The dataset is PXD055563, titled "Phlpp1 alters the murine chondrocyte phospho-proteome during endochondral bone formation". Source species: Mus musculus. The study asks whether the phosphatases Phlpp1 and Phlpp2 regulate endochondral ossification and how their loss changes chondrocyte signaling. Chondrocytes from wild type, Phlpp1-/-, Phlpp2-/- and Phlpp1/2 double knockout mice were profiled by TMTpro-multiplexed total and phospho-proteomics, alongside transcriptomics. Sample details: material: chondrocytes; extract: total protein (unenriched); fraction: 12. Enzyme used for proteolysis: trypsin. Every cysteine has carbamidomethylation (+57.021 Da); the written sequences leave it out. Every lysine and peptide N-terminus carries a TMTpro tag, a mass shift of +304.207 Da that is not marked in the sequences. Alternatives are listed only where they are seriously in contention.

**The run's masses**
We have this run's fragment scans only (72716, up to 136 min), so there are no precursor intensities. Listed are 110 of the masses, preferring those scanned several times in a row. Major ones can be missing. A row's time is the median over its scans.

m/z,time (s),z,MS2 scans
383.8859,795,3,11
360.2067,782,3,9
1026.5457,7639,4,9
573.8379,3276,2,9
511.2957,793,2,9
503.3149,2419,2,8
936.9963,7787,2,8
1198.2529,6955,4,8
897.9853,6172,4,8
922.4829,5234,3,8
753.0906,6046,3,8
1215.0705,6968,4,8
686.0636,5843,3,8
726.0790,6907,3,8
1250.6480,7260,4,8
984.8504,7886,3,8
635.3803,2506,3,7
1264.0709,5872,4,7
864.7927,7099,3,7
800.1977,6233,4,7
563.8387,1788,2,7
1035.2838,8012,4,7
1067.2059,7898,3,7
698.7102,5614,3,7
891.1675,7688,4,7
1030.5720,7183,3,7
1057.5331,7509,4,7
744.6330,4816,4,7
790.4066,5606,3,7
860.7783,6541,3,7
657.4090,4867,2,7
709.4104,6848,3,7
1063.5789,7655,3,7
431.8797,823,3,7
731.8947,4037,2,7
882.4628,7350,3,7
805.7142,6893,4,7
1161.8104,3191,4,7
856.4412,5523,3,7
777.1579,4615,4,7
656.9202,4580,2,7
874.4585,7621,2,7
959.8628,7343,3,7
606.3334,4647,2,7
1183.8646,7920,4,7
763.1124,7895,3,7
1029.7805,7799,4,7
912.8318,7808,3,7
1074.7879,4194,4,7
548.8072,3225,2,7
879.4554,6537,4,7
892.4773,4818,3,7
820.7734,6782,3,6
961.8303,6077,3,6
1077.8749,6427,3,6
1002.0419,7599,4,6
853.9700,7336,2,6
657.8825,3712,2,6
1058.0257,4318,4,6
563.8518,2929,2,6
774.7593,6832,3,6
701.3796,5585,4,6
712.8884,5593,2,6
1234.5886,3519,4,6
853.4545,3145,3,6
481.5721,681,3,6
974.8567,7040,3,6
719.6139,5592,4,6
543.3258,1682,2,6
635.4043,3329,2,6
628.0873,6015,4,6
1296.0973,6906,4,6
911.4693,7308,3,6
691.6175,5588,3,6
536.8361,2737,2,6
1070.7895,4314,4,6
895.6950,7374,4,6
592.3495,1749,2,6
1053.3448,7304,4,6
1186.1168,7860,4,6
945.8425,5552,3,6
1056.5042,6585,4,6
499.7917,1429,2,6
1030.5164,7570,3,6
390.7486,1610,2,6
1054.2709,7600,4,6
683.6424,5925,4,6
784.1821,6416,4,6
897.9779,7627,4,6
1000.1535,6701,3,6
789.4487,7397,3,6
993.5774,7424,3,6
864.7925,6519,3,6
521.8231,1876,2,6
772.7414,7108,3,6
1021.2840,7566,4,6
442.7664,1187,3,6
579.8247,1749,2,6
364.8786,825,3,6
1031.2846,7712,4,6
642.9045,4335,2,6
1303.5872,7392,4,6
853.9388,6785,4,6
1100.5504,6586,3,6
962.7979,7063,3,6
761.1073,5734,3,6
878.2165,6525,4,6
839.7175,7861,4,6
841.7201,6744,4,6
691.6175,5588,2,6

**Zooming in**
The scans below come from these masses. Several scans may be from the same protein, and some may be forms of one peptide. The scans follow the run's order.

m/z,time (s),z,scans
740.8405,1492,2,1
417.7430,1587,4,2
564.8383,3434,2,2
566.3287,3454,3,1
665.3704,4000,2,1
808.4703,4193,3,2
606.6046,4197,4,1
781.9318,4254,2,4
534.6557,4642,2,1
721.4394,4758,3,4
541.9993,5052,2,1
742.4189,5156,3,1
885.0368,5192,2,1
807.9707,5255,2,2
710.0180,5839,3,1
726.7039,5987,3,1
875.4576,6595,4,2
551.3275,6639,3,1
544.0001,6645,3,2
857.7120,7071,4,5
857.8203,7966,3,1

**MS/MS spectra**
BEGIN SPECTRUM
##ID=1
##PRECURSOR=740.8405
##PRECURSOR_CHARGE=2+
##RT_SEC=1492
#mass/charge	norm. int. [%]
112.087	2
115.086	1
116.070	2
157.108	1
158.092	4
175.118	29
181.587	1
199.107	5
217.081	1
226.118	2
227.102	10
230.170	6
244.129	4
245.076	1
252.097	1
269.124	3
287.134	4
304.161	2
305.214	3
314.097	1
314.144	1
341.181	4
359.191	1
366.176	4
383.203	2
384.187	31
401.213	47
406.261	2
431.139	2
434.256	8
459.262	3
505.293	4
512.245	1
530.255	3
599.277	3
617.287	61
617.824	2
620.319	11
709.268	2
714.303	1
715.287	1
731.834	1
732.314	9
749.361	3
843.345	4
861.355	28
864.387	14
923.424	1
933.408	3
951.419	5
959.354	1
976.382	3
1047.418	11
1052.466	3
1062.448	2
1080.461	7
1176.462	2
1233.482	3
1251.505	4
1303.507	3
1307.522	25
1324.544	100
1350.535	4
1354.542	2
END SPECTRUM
Peptide: EADEDSEPER (firm)
Source protein: Ubiquitin carboxyl-terminal hydrolase 39 (Usp39, Q3TIX9)
Interpreted peaks: imm. R-NH3 112.09; y1-H2O 157.11; y1-NH3 158.09; y1 175.12; int. EP-CO 199.11; int. SE 217.08; int. EP 227.10; int. DE 245.08; y2-NH3 287.13; y2 304.16; tag ion 305.21; y3-H2O 383.20; y3-NH3 384.19; y3 401.21; a1 406.26; int. ADED 431.14; b1 434.26; b2 505.29; y4-H2O 512.25; y4 530.26; y5-H2O 599.28; y5 617.29; b3 620.32; y6-H2O 714.30; y6-NH3 715.29; p-H2O(2+) 731.83; y6 732.31; b4 749.36; y7-H2O 843.35; y7 861.36; b5 864.39; a6 923.42; b6-H2O 933.41; b6 951.42; y8-NH3 959.35; y8 976.38; y9 1047.42; a7 1052.47; b7-H2O 1062.45; b7 1080.46

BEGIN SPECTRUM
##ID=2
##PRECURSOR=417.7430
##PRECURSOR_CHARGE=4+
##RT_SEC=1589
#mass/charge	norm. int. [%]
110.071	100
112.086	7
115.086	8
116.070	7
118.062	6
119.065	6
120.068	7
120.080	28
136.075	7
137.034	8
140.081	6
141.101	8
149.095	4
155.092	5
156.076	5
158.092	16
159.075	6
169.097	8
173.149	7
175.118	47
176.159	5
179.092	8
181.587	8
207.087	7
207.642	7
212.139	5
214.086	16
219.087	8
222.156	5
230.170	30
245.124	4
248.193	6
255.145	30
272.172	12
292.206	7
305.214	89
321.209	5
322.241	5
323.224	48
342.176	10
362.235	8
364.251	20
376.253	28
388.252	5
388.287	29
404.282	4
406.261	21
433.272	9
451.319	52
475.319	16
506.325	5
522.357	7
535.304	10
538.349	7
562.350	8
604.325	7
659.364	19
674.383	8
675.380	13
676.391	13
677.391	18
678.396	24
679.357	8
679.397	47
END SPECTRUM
Peptide: unassigned

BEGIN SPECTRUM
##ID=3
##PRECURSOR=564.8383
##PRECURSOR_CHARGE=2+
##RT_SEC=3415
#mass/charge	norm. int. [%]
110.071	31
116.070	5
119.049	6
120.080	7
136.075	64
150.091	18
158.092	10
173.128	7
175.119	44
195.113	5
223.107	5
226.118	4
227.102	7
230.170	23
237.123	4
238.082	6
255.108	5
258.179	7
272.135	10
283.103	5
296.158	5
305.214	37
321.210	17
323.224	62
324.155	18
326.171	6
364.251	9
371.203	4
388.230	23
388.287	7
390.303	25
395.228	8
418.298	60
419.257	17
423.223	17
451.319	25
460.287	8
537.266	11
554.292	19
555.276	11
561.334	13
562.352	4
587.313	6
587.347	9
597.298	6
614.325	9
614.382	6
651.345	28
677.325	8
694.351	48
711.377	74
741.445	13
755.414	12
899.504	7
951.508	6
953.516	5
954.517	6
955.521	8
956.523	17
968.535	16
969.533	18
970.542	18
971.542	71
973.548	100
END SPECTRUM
Peptide: LPPEVNR (good)
Source protein: Splicing factor 3B subunit 6 (Sf3b6, P59708)
Interpreted peaks: y1-NH3 158.09; y1 175.12; y2-NH3 272.14; tag ion 305.21; int. PPE 324.16; int. PEV 326.17; y3-NH3 371.20; y3 388.23; a1 390.30; b1 418.30; int. PPEV 423.22; int. PPEVN 537.27; y5-NH3 597.30; y5 614.33; y6-NH3 694.35; y6 711.38; b4 741.45

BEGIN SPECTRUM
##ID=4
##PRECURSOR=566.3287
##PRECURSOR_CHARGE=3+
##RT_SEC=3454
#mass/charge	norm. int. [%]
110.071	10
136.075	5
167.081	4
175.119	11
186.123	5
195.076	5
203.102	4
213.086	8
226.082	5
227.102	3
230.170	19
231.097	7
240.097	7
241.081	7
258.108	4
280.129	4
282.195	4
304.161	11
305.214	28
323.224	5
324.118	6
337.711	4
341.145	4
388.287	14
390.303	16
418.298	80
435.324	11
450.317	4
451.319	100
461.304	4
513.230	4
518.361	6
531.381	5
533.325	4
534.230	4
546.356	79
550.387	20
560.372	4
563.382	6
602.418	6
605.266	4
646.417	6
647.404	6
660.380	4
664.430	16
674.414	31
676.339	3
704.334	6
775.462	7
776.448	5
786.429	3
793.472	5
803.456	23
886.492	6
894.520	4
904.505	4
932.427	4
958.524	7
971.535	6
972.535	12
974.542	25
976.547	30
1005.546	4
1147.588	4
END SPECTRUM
Peptide: LQQETENVK (firm)
Interpreted peaks: int. ET-CO 203.10; int. ET-H2O 213.09; int. ET 231.10; int. QE-H2O 240.10; int. QE 258.11; tag ion 305.21; a1 390.30; b1 418.30; y1 451.32; a2 518.36; b2 546.36; y2 550.39; a3 646.42; y3-NH3 647.40; y3 664.43; b3 674.41; y4-H2O 775.46; y4-NH3 776.45; b4-NH3 786.43; y4 793.47; b4 803.46; b5-H2O 886.49; y5 894.52; b5 904.51; y6-H2O 1005.55; b7 1147.59

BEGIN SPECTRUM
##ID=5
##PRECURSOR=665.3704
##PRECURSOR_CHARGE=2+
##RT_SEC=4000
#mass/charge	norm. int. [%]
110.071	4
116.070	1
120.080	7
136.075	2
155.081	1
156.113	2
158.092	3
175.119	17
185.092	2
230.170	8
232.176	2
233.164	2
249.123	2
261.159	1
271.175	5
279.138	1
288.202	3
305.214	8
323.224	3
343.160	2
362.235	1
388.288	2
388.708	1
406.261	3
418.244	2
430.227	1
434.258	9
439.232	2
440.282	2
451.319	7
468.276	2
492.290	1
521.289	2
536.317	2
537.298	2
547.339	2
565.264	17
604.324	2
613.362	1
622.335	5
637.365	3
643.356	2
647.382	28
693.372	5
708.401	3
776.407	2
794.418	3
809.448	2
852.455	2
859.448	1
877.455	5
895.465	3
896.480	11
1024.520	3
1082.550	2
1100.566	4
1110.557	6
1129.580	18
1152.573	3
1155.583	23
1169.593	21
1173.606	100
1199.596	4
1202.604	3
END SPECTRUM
Peptide: ESTATTFLR (firm)
Source protein: Protein YIPF4 (Yipf4, Q8C407)
Interpreted peaks: imm. F 120.08; y1-NH3 158.09; y1 175.12; y2-NH3 271.18; y2 288.20; tag ion 305.21; a1 406.26; y3-NH3 418.24; b1 434.26; b2 521.29; y4 536.32; b3-H2O 604.32; b3 622.34; y5 637.37; b4 693.37; y6 708.40; b5-H2O 776.41; b5 794.42; y7 809.45; b6-H2O 877.46; b6 895.47; y8 896.48; b7-H2O 1024.52

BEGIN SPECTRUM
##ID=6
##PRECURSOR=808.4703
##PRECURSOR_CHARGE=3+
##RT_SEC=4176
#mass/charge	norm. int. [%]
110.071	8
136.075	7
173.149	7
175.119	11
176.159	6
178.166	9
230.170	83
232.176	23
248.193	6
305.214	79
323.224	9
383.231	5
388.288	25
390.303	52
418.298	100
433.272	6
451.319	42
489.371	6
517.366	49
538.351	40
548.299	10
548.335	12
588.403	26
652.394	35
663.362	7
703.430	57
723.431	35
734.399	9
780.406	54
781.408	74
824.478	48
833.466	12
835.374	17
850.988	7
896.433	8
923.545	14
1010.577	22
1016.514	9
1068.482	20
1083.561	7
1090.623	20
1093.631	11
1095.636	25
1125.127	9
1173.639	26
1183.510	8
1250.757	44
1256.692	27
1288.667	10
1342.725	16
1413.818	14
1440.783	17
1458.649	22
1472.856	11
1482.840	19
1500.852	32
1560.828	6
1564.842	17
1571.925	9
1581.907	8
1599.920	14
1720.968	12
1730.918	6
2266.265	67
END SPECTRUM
Peptide: IVADKDYSVTANSK (firm)
Source protein: L-lactate dehydrogenase B chain (Ldhb, P16125)
Interpreted peaks: imm. Y 136.08; tag ion 305.21; a1 390.30; b1 418.30; y1 451.32; a2 489.37; b2 517.37; y2 538.35; int. DK 548.34; b3 588.40; y3 652.39; int. DKD 663.36; b4 703.43; y4 723.43; int. ADKD 734.40; y5 824.48; b10(2+) 850.99; y6 923.55; y7 1010.58; y8 1173.64; b6 1250.76; y9 1288.67; b7 1413.82; a8 1472.86; b8-H2O 1482.84; b8 1500.85; a9 1571.93; b9-H2O 1581.91; b9 1599.92; y10 1720.97

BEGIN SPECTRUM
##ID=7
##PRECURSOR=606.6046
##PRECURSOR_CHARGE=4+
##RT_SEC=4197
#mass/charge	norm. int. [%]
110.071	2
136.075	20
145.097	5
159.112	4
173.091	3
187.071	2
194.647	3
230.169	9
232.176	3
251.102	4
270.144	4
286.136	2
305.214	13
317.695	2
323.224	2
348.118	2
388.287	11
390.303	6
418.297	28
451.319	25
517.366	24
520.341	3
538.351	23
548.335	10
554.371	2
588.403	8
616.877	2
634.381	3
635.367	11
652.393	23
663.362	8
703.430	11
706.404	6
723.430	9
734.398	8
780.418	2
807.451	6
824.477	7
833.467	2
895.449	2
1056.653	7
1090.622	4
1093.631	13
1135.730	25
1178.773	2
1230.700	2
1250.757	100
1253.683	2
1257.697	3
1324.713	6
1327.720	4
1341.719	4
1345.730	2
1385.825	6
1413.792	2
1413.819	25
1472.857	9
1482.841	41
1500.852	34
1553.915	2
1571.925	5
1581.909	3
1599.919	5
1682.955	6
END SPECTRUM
Same neutral mass as scan 6, in a different charge state and at about the same time. Recurring here: that scan's b7, b8, b9, y1, y2, y3, y4 and y5.
Peptide: IVADKDYSVTANSK (firm)
Source protein: L-lactate dehydrogenase B chain (Ldhb, P16125)
Interpreted peaks: imm. Y 136.08; int. TA-CO 145.10; int. TA 173.09; int. AD 187.07; int. YS 251.10; tag ion 305.21; y3-H2O(2+) 317.70; a1 390.30; b1 418.30; y1 451.32; b2 517.37; y2-H2O 520.34; y2 538.35; int. DK 548.34; b3 588.40; b6-H2O(2+) 616.88; y3-H2O 634.38; y3-NH3 635.37; y3 652.39; int. DKD 663.36; b4 703.43; y4-NH3 706.40; y4 723.43; int. ADKD 734.40; y5-NH3 807.45; y5 824.48; b5 1135.73; b6 1250.76; a7 1385.83; b7 1413.82; a8 1472.86; b8-H2O 1482.84; b8 1500.85; a9 1571.93; b9-H2O 1581.91; b9 1599.92; b10-H2O 1682.96

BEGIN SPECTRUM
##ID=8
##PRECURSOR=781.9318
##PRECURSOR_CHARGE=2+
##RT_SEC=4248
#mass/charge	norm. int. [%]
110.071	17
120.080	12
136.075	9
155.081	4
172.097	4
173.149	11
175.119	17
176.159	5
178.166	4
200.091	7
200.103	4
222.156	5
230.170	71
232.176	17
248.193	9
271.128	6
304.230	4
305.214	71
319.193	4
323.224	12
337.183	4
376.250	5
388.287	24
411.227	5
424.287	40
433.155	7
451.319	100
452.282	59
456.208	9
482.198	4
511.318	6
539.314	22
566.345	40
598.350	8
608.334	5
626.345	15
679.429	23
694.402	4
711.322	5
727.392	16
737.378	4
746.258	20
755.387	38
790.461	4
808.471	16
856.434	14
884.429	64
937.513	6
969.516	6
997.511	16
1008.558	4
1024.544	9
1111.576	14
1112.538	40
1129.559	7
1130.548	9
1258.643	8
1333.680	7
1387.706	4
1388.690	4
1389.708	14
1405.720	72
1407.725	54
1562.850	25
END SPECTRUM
Peptide: FSSEELDK (firm)
Source protein: Alpha-2-macroglobulin receptor-associated protein (Lrpap1, P55302)
Interpreted peaks: imm. F 120.08; tag ion 305.21; a1 424.29; int. SSEE 433.16; y1 451.32; b1 452.28; a2 511.32; b2 539.31; y2 566.35; a3 598.35; b3-H2O 608.33; b3 626.35; y3 679.43; a4 727.39; b4-H2O 737.38; b4 755.39; y4-H2O 790.46; y4 808.47; a5 856.43; b5 884.43; y5 937.51; a6 969.52; b6 997.51; y6 1024.54; y7 1111.58; b7 1112.54; p 1562.85

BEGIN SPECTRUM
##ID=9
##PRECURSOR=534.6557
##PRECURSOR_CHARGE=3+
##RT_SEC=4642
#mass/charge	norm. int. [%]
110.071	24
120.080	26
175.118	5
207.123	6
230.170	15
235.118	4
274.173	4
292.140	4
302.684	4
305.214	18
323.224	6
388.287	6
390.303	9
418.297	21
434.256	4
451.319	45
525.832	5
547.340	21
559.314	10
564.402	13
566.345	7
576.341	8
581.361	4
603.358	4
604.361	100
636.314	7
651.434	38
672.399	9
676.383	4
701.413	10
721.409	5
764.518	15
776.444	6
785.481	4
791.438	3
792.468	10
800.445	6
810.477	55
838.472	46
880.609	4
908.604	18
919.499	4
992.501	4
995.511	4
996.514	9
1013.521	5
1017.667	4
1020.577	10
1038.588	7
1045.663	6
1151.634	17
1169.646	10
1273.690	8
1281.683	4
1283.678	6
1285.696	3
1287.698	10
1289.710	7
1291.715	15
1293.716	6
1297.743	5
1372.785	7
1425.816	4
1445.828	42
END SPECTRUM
Peptide: RDILSFDK (good)
Source protein: Scaffold attachment factor B2 (Safb2, Q80YR5)
Interpreted peaks: imm. F 120.08; tag ion 305.21; y1 451.32; b2-NH3 559.31; y2 566.35; b2 576.34; b3-NH3 672.40; b4-NH3 785.48; y4 800.45; b7 1151.63
Likely also present: LEGPHLSLK, 3+, precursor 534.67. Ions: b2 547.34; y2 564.40; b3 604.36; y3 651.43; b4 701.41; y4 764.52; b5 838.47; b7 1038.59

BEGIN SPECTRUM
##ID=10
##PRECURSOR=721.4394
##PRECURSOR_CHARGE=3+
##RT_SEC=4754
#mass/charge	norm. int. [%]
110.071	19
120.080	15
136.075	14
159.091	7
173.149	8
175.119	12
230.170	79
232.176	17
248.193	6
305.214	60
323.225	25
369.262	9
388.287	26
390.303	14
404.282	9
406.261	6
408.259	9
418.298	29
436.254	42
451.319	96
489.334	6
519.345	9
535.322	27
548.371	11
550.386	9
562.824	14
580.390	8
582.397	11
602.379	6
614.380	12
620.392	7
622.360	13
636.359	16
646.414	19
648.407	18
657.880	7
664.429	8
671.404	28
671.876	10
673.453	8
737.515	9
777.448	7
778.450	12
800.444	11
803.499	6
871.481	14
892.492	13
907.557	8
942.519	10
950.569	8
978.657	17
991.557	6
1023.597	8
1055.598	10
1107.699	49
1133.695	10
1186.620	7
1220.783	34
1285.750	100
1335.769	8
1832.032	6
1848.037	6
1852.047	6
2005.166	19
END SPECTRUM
Peptide: KLQELAAEGYK (firm)
Source protein: Bifunctional polynucleotide phosphatase/kinase (Pnkp, Q9JLV6)
Interpreted peaks: imm. Y 136.08; tag ion 305.21; b1(2+) 369.26; y1 451.32; b5-NH3(2+) 602.38; y2 614.38; b6(2+) 646.41; y3 671.40; b1 737.52; y4 800.44; y5 871.48; y6 942.52; b3 978.66; y7 1055.60; b4 1107.70; b5 1220.78

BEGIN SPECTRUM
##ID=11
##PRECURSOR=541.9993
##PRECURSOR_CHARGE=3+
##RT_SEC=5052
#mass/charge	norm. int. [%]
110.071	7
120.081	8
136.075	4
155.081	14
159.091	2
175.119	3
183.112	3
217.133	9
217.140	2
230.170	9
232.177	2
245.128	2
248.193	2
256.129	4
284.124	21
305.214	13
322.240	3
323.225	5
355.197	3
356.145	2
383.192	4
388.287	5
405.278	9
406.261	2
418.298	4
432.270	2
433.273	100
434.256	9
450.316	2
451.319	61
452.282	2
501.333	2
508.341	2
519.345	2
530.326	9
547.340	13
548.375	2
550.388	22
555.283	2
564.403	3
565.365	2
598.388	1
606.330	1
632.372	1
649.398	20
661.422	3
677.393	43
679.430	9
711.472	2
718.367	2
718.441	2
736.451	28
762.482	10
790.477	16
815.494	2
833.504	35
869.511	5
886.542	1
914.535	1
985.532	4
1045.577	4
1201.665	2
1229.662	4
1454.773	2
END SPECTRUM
Peptide: QPFLPGEVK selected as M+1 (firm)
Source protein: Cyclin-dependent kinase 11B (Cdk11b, P24788)
Interpreted peaks: imm. F 120.08; int. PG 155.08; int. PF-CO 217.13; int. PF 245.13; int. PGE 284.12; tag ion 305.21; int. PGEV 383.19; a1 405.28; b1 433.27; y1 451.32; b2 530.33; y2 550.39; a3 649.40; y3-H2O 661.42; b3 677.39; y3 679.43; y4-H2O 718.44; y4 736.45; a4 762.48; b4 790.48; y5-H2O 815.49; y5 833.50

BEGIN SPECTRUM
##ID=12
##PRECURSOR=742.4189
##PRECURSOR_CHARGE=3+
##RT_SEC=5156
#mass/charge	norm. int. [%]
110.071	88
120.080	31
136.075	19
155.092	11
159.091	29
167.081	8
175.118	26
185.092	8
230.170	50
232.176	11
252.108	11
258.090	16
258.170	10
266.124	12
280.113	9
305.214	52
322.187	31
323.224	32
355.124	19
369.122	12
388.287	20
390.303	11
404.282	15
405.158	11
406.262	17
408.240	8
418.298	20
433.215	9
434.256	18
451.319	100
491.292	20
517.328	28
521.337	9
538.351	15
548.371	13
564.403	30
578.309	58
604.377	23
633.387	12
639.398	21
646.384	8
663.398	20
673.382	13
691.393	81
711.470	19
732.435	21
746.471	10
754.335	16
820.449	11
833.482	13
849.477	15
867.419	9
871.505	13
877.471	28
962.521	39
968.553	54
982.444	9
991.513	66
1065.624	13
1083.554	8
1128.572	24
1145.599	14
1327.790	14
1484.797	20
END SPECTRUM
Peptide: WLQTEVQNPSVTSK (firm)
Source protein: Bifunctional epoxide hydrolase 2 (Ephx2, P34914)
Interpreted peaks: imm. W 159.09; tag ion 305.21; y1 451.32; b1 491.29; y2 538.35; b2 604.38; y3 639.40; b3 732.44; b4 833.48; b5 962.52
Likely also present: EGSIWNHQPCFLK, 3+, precursor 742.07. Ions: y2 564.40; b3 578.31; b4 691.39; y3 711.47; y4 871.51; b5 877.47; y5 968.55; b6 991.51; b7 1128.57

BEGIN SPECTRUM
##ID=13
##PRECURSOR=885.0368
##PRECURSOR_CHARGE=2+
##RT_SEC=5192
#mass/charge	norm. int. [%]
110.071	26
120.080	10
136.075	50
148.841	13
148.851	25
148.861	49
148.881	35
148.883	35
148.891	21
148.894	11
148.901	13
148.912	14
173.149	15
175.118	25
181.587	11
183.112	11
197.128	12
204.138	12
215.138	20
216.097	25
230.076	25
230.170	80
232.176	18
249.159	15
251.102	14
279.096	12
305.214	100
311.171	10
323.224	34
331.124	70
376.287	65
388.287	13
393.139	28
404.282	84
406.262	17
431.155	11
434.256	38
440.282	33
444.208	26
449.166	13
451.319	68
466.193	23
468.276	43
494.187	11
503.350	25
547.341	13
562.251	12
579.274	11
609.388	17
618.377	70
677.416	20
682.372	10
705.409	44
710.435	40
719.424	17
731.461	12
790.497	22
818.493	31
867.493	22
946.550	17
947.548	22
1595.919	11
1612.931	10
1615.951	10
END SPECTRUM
Peptide: VVDSLQLTGTK (firm)
Source protein: Peroxiredoxin-6 (Prdx6, O08709)
Interpreted peaks: tag ion 305.21; a1 376.29; b1 404.28; int. DSLQ 444.21; y1 451.32; b2 503.35; y3 609.39; b3 618.38; a4 677.42; b4 705.41; y4 710.44; a5 790.50; b5 818.49; b6 946.55

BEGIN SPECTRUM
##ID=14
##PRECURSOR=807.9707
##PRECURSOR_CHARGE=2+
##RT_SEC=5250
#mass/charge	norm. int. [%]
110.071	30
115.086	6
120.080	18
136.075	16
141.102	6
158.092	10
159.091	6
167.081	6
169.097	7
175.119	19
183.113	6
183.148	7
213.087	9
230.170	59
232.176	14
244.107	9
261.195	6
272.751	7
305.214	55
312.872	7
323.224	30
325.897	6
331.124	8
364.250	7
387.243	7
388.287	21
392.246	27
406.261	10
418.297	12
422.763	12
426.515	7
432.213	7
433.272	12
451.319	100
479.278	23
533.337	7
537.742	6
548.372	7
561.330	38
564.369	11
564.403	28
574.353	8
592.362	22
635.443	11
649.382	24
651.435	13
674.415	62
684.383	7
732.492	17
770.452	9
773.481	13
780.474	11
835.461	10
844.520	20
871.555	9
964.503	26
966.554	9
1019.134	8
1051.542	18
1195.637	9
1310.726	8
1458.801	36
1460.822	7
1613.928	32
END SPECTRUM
Peptide: SSLGWESLK (firm)
Source protein: Bifunctional polynucleotide phosphatase/kinase (Pnkp, Q9JLV6)
Interpreted peaks: imm. W 159.09; tag ion 305.21; a1 364.25; b1 392.25; y1 451.32; b2 479.28; a3 564.37; y2 564.40; b3-H2O 574.35; b3 592.36; b4 649.38; y3 651.44; y4 780.47; b5 835.46; b6 964.50; y5 966.55; b7 1051.54

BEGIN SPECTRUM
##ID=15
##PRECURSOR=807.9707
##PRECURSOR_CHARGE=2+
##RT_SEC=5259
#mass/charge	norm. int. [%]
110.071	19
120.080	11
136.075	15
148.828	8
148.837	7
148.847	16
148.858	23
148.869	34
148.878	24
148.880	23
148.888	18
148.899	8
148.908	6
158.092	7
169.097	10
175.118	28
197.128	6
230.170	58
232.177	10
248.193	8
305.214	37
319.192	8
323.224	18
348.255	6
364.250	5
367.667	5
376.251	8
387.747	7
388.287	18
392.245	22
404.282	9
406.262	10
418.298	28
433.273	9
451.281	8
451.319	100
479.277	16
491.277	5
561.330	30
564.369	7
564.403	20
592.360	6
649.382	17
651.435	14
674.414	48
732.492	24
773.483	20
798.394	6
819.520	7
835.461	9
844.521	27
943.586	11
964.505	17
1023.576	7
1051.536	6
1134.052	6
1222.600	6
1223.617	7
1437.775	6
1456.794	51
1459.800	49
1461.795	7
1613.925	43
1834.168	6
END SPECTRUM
Same precursor as scan 14 and at about the same time. The peaks in common include scan 14's b3, b4, b5, b6, b7, y1, y2 and y3.
Peptide: SSLGWESLK (firm)
Source protein: Bifunctional polynucleotide phosphatase/kinase (Pnkp, Q9JLV6)
Interpreted peaks: tag ion 305.21; a1 364.25; b1 392.25; a2 451.28; y1 451.32; b2 479.28; a3 564.37; y2 564.40; b3 592.36; b4 649.38; y3 651.44; b5 835.46; b6 964.51; y6 1023.58; b7 1051.54

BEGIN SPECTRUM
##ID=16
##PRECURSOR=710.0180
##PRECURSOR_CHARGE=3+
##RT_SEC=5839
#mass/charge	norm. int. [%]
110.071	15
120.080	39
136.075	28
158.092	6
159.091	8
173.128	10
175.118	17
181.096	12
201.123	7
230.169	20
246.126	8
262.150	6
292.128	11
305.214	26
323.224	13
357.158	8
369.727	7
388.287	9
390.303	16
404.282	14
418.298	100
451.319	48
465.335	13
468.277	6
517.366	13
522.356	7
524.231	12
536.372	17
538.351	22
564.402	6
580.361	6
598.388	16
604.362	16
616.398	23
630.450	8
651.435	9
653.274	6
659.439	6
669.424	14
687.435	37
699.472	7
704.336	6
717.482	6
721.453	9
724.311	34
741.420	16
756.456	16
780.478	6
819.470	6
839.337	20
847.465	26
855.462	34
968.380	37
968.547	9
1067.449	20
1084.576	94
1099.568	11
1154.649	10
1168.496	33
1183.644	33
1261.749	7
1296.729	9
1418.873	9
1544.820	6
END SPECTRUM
Peptide: IPTACITVEDAEMMSR (firm)
Source protein: Carboxypeptidase Q (Cpq, Q9WVJ3)
Interpreted peaks: y1-NH3 158.09; y1 175.12; y2 262.15; tag ion 305.21; a1 390.30; b1 418.30; y4 524.23; b3-H2O 598.39; b3 616.40; y5 653.27; a4 659.44; b4-H2O 669.42; b4 687.44; p-NH3(3+) 704.34; y6 724.31; a5 819.47; y7 839.34; b5 847.47; y8 968.38; y9 1067.45; y10 1168.50

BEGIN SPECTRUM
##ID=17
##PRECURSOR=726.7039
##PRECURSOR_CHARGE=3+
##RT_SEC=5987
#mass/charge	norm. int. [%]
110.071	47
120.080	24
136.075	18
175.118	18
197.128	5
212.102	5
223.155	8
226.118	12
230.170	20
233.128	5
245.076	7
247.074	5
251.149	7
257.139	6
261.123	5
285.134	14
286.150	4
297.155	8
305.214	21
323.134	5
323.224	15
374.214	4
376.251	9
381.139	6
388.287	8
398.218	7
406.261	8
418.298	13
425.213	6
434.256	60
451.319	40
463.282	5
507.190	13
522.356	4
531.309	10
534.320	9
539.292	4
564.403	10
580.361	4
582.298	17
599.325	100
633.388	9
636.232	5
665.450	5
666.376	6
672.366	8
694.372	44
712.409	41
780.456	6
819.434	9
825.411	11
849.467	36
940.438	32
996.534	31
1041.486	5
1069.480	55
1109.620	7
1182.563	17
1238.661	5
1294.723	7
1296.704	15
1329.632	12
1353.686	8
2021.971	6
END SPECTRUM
Peptide: EPYMDEIFHLPQAQR (firm)
Source protein: Dol-P-Glc:Glc(2)Man(9)GlcNAc(2)-PP-Dol alpha-1,2-glucosyltransferase (Alg10b, Q3UGP8)
Interpreted peaks: imm. H 110.07; imm. F 120.08; imm. Y 136.08; y1 175.12; int. HL-CO 223.16; int. PQ 226.12; int. PY-CO 233.13; int. DE 245.08; int. MD 247.07; int. HL 251.15; int. FH-CO 257.14; int. PY 261.12; int. FH 285.13; y2-NH3 286.15; int. PQA 297.16; tag ion 305.21; y3 374.21; int. IFH 398.22; a1 406.26; int. PQAQ 425.21; b1 434.26; int. PYMD 507.19; b2 531.31; y5-NH3 582.30; y5 599.33; int. PYMDE 636.23; a3 666.38; b3 694.37; y6 712.41; b4 825.41; y7 849.47; b5 940.44; y8 996.53; a6 1041.49; b6 1069.48; y9 1109.62; b7 1182.56; y10 1238.66; b8 1329.63; y11 1353.69

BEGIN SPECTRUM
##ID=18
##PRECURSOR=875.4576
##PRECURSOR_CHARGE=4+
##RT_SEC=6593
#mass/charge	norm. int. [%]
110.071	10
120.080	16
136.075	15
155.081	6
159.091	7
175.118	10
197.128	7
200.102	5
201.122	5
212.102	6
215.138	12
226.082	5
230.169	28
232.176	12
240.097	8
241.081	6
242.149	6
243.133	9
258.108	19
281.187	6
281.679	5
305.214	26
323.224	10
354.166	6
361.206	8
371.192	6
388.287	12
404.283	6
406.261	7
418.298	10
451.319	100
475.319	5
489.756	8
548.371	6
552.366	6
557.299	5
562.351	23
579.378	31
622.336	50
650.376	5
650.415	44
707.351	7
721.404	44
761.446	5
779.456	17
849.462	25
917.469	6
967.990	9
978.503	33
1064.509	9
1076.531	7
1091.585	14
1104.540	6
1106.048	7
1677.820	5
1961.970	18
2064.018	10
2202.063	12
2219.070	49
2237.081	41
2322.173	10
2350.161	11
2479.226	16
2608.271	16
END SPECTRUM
Peptide: TSEVQELQNDLDRETSSLQELEAQK (firm)
Source protein: Epidermal growth factor receptor substrate 15-like 1 (Eps15l1, Q60902)
Interpreted peaks: int. AQ 200.10; int. SL 201.12; int. EL-CO 215.14; int. QE-H2O 240.10; int. LQ 242.15; int. EL 243.13; int. QE 258.11; y2-NH3(2+) 281.68; tag ion 305.21; int. QEL 371.19; b1 406.26; y1 451.32; y2-NH3 562.35; y2 579.38; b3 622.34; y3 650.42; b4 721.40; y4-H2O 761.45; y4 779.46; b5 849.46; b6 978.50; b7 1091.59; b14 1961.97; b17-H2O 2219.07; b17 2237.08; a18 2322.17; b18 2350.16

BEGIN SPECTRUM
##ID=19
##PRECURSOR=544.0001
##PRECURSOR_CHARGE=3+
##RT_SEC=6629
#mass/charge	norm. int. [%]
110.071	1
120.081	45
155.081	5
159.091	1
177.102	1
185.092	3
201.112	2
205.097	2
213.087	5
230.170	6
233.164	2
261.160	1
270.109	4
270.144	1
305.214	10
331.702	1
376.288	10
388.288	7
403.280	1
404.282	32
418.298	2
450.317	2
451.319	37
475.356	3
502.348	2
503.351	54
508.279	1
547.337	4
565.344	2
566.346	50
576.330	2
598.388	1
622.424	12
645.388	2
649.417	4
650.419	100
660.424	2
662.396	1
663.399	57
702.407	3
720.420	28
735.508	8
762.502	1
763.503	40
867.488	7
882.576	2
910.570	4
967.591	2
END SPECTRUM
Peptide: VVFIFGPDK (firm)
Source protein: Peroxiredoxin-6 (Prdx6, O08709)
Interpreted peaks: imm. F 120.08; int. GP 155.08; int. FG-CO 177.10; int. PD-CO 185.09; int. FG 205.10; int. PD 213.09; int. FI-CO 233.16; int. FI 261.16; int. GPD 270.11; tag ion 305.21; a1 376.29; b1 404.28; y1 451.32; a2 475.36; b2 503.35; y2 566.35; a3 622.42; y3-H2O 645.39; b3 650.42; y3 663.40; y4-H2O 702.41; y4 720.42; a4 735.51; b4 763.50; y5 867.49; a5 882.58; b5 910.57; b6 967.59

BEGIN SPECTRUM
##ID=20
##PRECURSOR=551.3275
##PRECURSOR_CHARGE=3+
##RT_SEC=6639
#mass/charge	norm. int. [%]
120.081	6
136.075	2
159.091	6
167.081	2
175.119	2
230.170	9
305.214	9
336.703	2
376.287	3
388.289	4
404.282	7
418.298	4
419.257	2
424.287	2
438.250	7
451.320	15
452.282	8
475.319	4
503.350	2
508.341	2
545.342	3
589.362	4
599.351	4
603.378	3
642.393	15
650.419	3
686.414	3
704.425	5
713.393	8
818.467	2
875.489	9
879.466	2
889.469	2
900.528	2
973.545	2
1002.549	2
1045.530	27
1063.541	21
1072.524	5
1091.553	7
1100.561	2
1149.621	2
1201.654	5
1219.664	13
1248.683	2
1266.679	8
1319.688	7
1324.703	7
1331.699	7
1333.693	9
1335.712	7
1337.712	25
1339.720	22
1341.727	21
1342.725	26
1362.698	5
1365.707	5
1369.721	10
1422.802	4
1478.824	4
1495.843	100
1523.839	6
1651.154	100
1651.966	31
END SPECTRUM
Peptide: VVFIFGPDK, carrying a sodium ion in place of a proton (+21.982 Da) at an undetermined site (tentative)
Source protein: Peroxiredoxin-6 (Prdx6, O08709), if the peptide is right
Interpreted peaks: imm. F 120.08; tag ion 305.21; a1 376.29; b1 404.28; y1 451.32; b2 503.35; b3 650.42; y5 889.47; y6 1002.55; y7 1149.62; b8 1201.65; y8 1248.68; p 1651.97

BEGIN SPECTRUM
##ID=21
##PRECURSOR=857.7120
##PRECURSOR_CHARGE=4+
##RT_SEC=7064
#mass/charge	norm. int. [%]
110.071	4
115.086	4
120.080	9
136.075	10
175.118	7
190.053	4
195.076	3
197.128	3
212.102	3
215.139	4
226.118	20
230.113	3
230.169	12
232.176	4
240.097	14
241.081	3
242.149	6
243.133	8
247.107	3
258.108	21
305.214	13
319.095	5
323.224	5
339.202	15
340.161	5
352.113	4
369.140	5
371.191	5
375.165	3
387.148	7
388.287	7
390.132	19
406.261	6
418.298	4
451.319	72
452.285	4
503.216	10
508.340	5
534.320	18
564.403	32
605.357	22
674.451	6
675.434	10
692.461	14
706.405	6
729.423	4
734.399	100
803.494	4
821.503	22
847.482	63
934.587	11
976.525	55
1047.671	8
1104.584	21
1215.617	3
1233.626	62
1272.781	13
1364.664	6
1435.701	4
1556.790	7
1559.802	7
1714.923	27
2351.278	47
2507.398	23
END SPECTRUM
Peptide: TQAEIEQEMATLQYTNPQLLEQLK (firm)
Source protein: pre-mRNA 3' end processing protein WDR33 (Wdr33, Q8K4P0)
Interpreted peaks: imm. Y 136.08; int. TL-H2O 197.13; int. NP 212.10; int. TL 215.14; int. PQ 226.12; int. EQ-CO 230.11; int. EQ-H2O 240.10; int. LQ 242.15; int. EI 243.13; int. EQ 258.11; tag ion 305.21; int. PQL 339.20; int. NPQ 340.16; int. EQE-H2O 369.14; int. IEQ 371.19; int. EQE 387.15; b1 406.26; y1 451.32; int. PQLL 452.29; b2 534.32; y2 564.40; b3 605.36; y3-H2O 674.45; y3-NH3 675.43; y3 692.46; a4 706.41; b4 734.40; y4-H2O 803.49; y4 821.50; b5 847.48; y5 934.59; b6 976.53; y6 1047.67; b7 1104.58; b8-H2O 1215.62; b8 1233.63; y8 1272.78; b9 1364.66; b10 1435.70

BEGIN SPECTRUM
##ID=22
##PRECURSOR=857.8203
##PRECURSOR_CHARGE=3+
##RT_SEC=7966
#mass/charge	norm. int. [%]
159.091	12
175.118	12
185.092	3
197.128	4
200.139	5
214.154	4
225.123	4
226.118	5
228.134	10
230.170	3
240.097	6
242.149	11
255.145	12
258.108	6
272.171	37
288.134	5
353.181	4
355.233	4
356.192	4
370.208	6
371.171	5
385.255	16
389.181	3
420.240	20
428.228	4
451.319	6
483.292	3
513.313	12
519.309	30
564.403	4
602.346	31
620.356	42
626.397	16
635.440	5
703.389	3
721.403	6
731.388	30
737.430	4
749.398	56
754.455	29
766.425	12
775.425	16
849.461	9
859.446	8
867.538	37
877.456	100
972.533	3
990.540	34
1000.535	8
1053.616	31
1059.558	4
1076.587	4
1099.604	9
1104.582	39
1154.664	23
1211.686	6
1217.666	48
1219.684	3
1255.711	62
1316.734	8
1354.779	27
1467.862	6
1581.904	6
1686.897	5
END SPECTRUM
Peptide: DVTEQLNLVTTWLQLQIPR (firm)
Source protein: Proteasome activator complex subunit 1 (Psme1, P97371)
Interpreted peaks: imm. W 159.09; y1 175.12; int. LN-CO 200.14; int. QL-CO 214.15; int. LN 228.13; int. EQ-H2O 240.10; int. QL 242.15; y2-NH3 255.15; int. EQ 258.11; y2 272.17; int. TW 288.13; int. LQL 355.23; int. QLN 356.19; int. QLQ 370.21; int. TTW-H2O 371.17; y3 385.26; int. TTW 389.18; b1 420.24; int. WLQ 428.23; int. LQLQ 483.29; y4 513.31; b2 519.31; b3-H2O 602.35; b3 620.36; y5 626.40; a4 721.40; b4-H2O 731.39; y6-NH3 737.43; b4 749.40; y6 754.46; a5 849.46; b5-H2O 859.45; y7 867.54; b5 877.46; b6-H2O 972.53; b6 990.54; y8 1053.62; a7 1076.59; b7 1104.58; y9 1154.66; b8 1217.67; y10 1255.71; b9 1316.73; y11 1354.78; y12 1467.86; y13 1581.90; b12-H2O 1686.90
Likely also present: INQDPQVMLAPLISIALK, 3+, precursor 858.18. Ions: y1 451.32; y2 564.40; y3 635.44; b4 775.43; b6 1000.54; b7 1099.60

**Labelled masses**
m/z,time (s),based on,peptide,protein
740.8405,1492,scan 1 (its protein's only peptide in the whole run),EADEDSEPER,Usp39 (rests on one peptide)
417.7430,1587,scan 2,not assigned,-
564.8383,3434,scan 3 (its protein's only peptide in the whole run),LPPEVNR,Sf3b6 (rests on one peptide)
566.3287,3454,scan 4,LQQETENVK,-
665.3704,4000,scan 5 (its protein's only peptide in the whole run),ESTATTFLR,Yipf4 (rests on one peptide)
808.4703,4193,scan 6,IVADKDYSVTANSK,Ldhb
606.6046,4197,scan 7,IVADKDYSVTANSK,Ldhb
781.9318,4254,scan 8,FSSEELDK,Lrpap1
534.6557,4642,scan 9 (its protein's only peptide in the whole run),RDILSFDK,Safb2 (rests on one peptide)
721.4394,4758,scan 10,KLQELAAEGYK,Pnkp
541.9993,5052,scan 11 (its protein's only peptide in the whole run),QPFLPGEVK selected as M+1,Cdk11b (rests on one peptide)
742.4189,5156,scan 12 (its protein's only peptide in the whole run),WLQTEVQNPSVTSK,Ephx2 (rests on one peptide)
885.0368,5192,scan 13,VVDSLQLTGTK,Prdx6
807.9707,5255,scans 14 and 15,SSLGWESLK,Pnkp
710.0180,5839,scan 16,IPTACITVEDAEMMSR,Cpq
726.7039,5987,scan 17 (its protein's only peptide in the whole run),EPYMDEIFHLPQAQR,Alg10b (rests on one peptide)
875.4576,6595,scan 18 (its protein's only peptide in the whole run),TSEVQELQNDLDRETSSLQELEAQK,Eps15l1 (rests on one peptide)
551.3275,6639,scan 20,VVFIFGPDK with a sodium ion in place of a proton (+21.982 Da); the site is not settled (only a guess),"Prdx6, if the peptide is right"
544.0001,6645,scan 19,VVFIFGPDK,Prdx6
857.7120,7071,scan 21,TQAEIEQEMATLQYTNPQLLEQLK,Wdr33
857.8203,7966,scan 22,DVTEQLNLVTTWLQLQIPR,Psme1

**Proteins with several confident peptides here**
- Scans 10, 14 and 15: 2 peptides of Bifunctional polynucleotide phosphatase/kinase (Pnkp, Q9JLV6). These scans cover residues 142-150 and 201-211 of its 522 residues.
- Scans 13 and 19: 2 peptides of Peroxiredoxin-6 (Prdx6, O08709). These scans cover residues 133-141 and 163-173 of its 224 residues. Scan 20 may belong here too.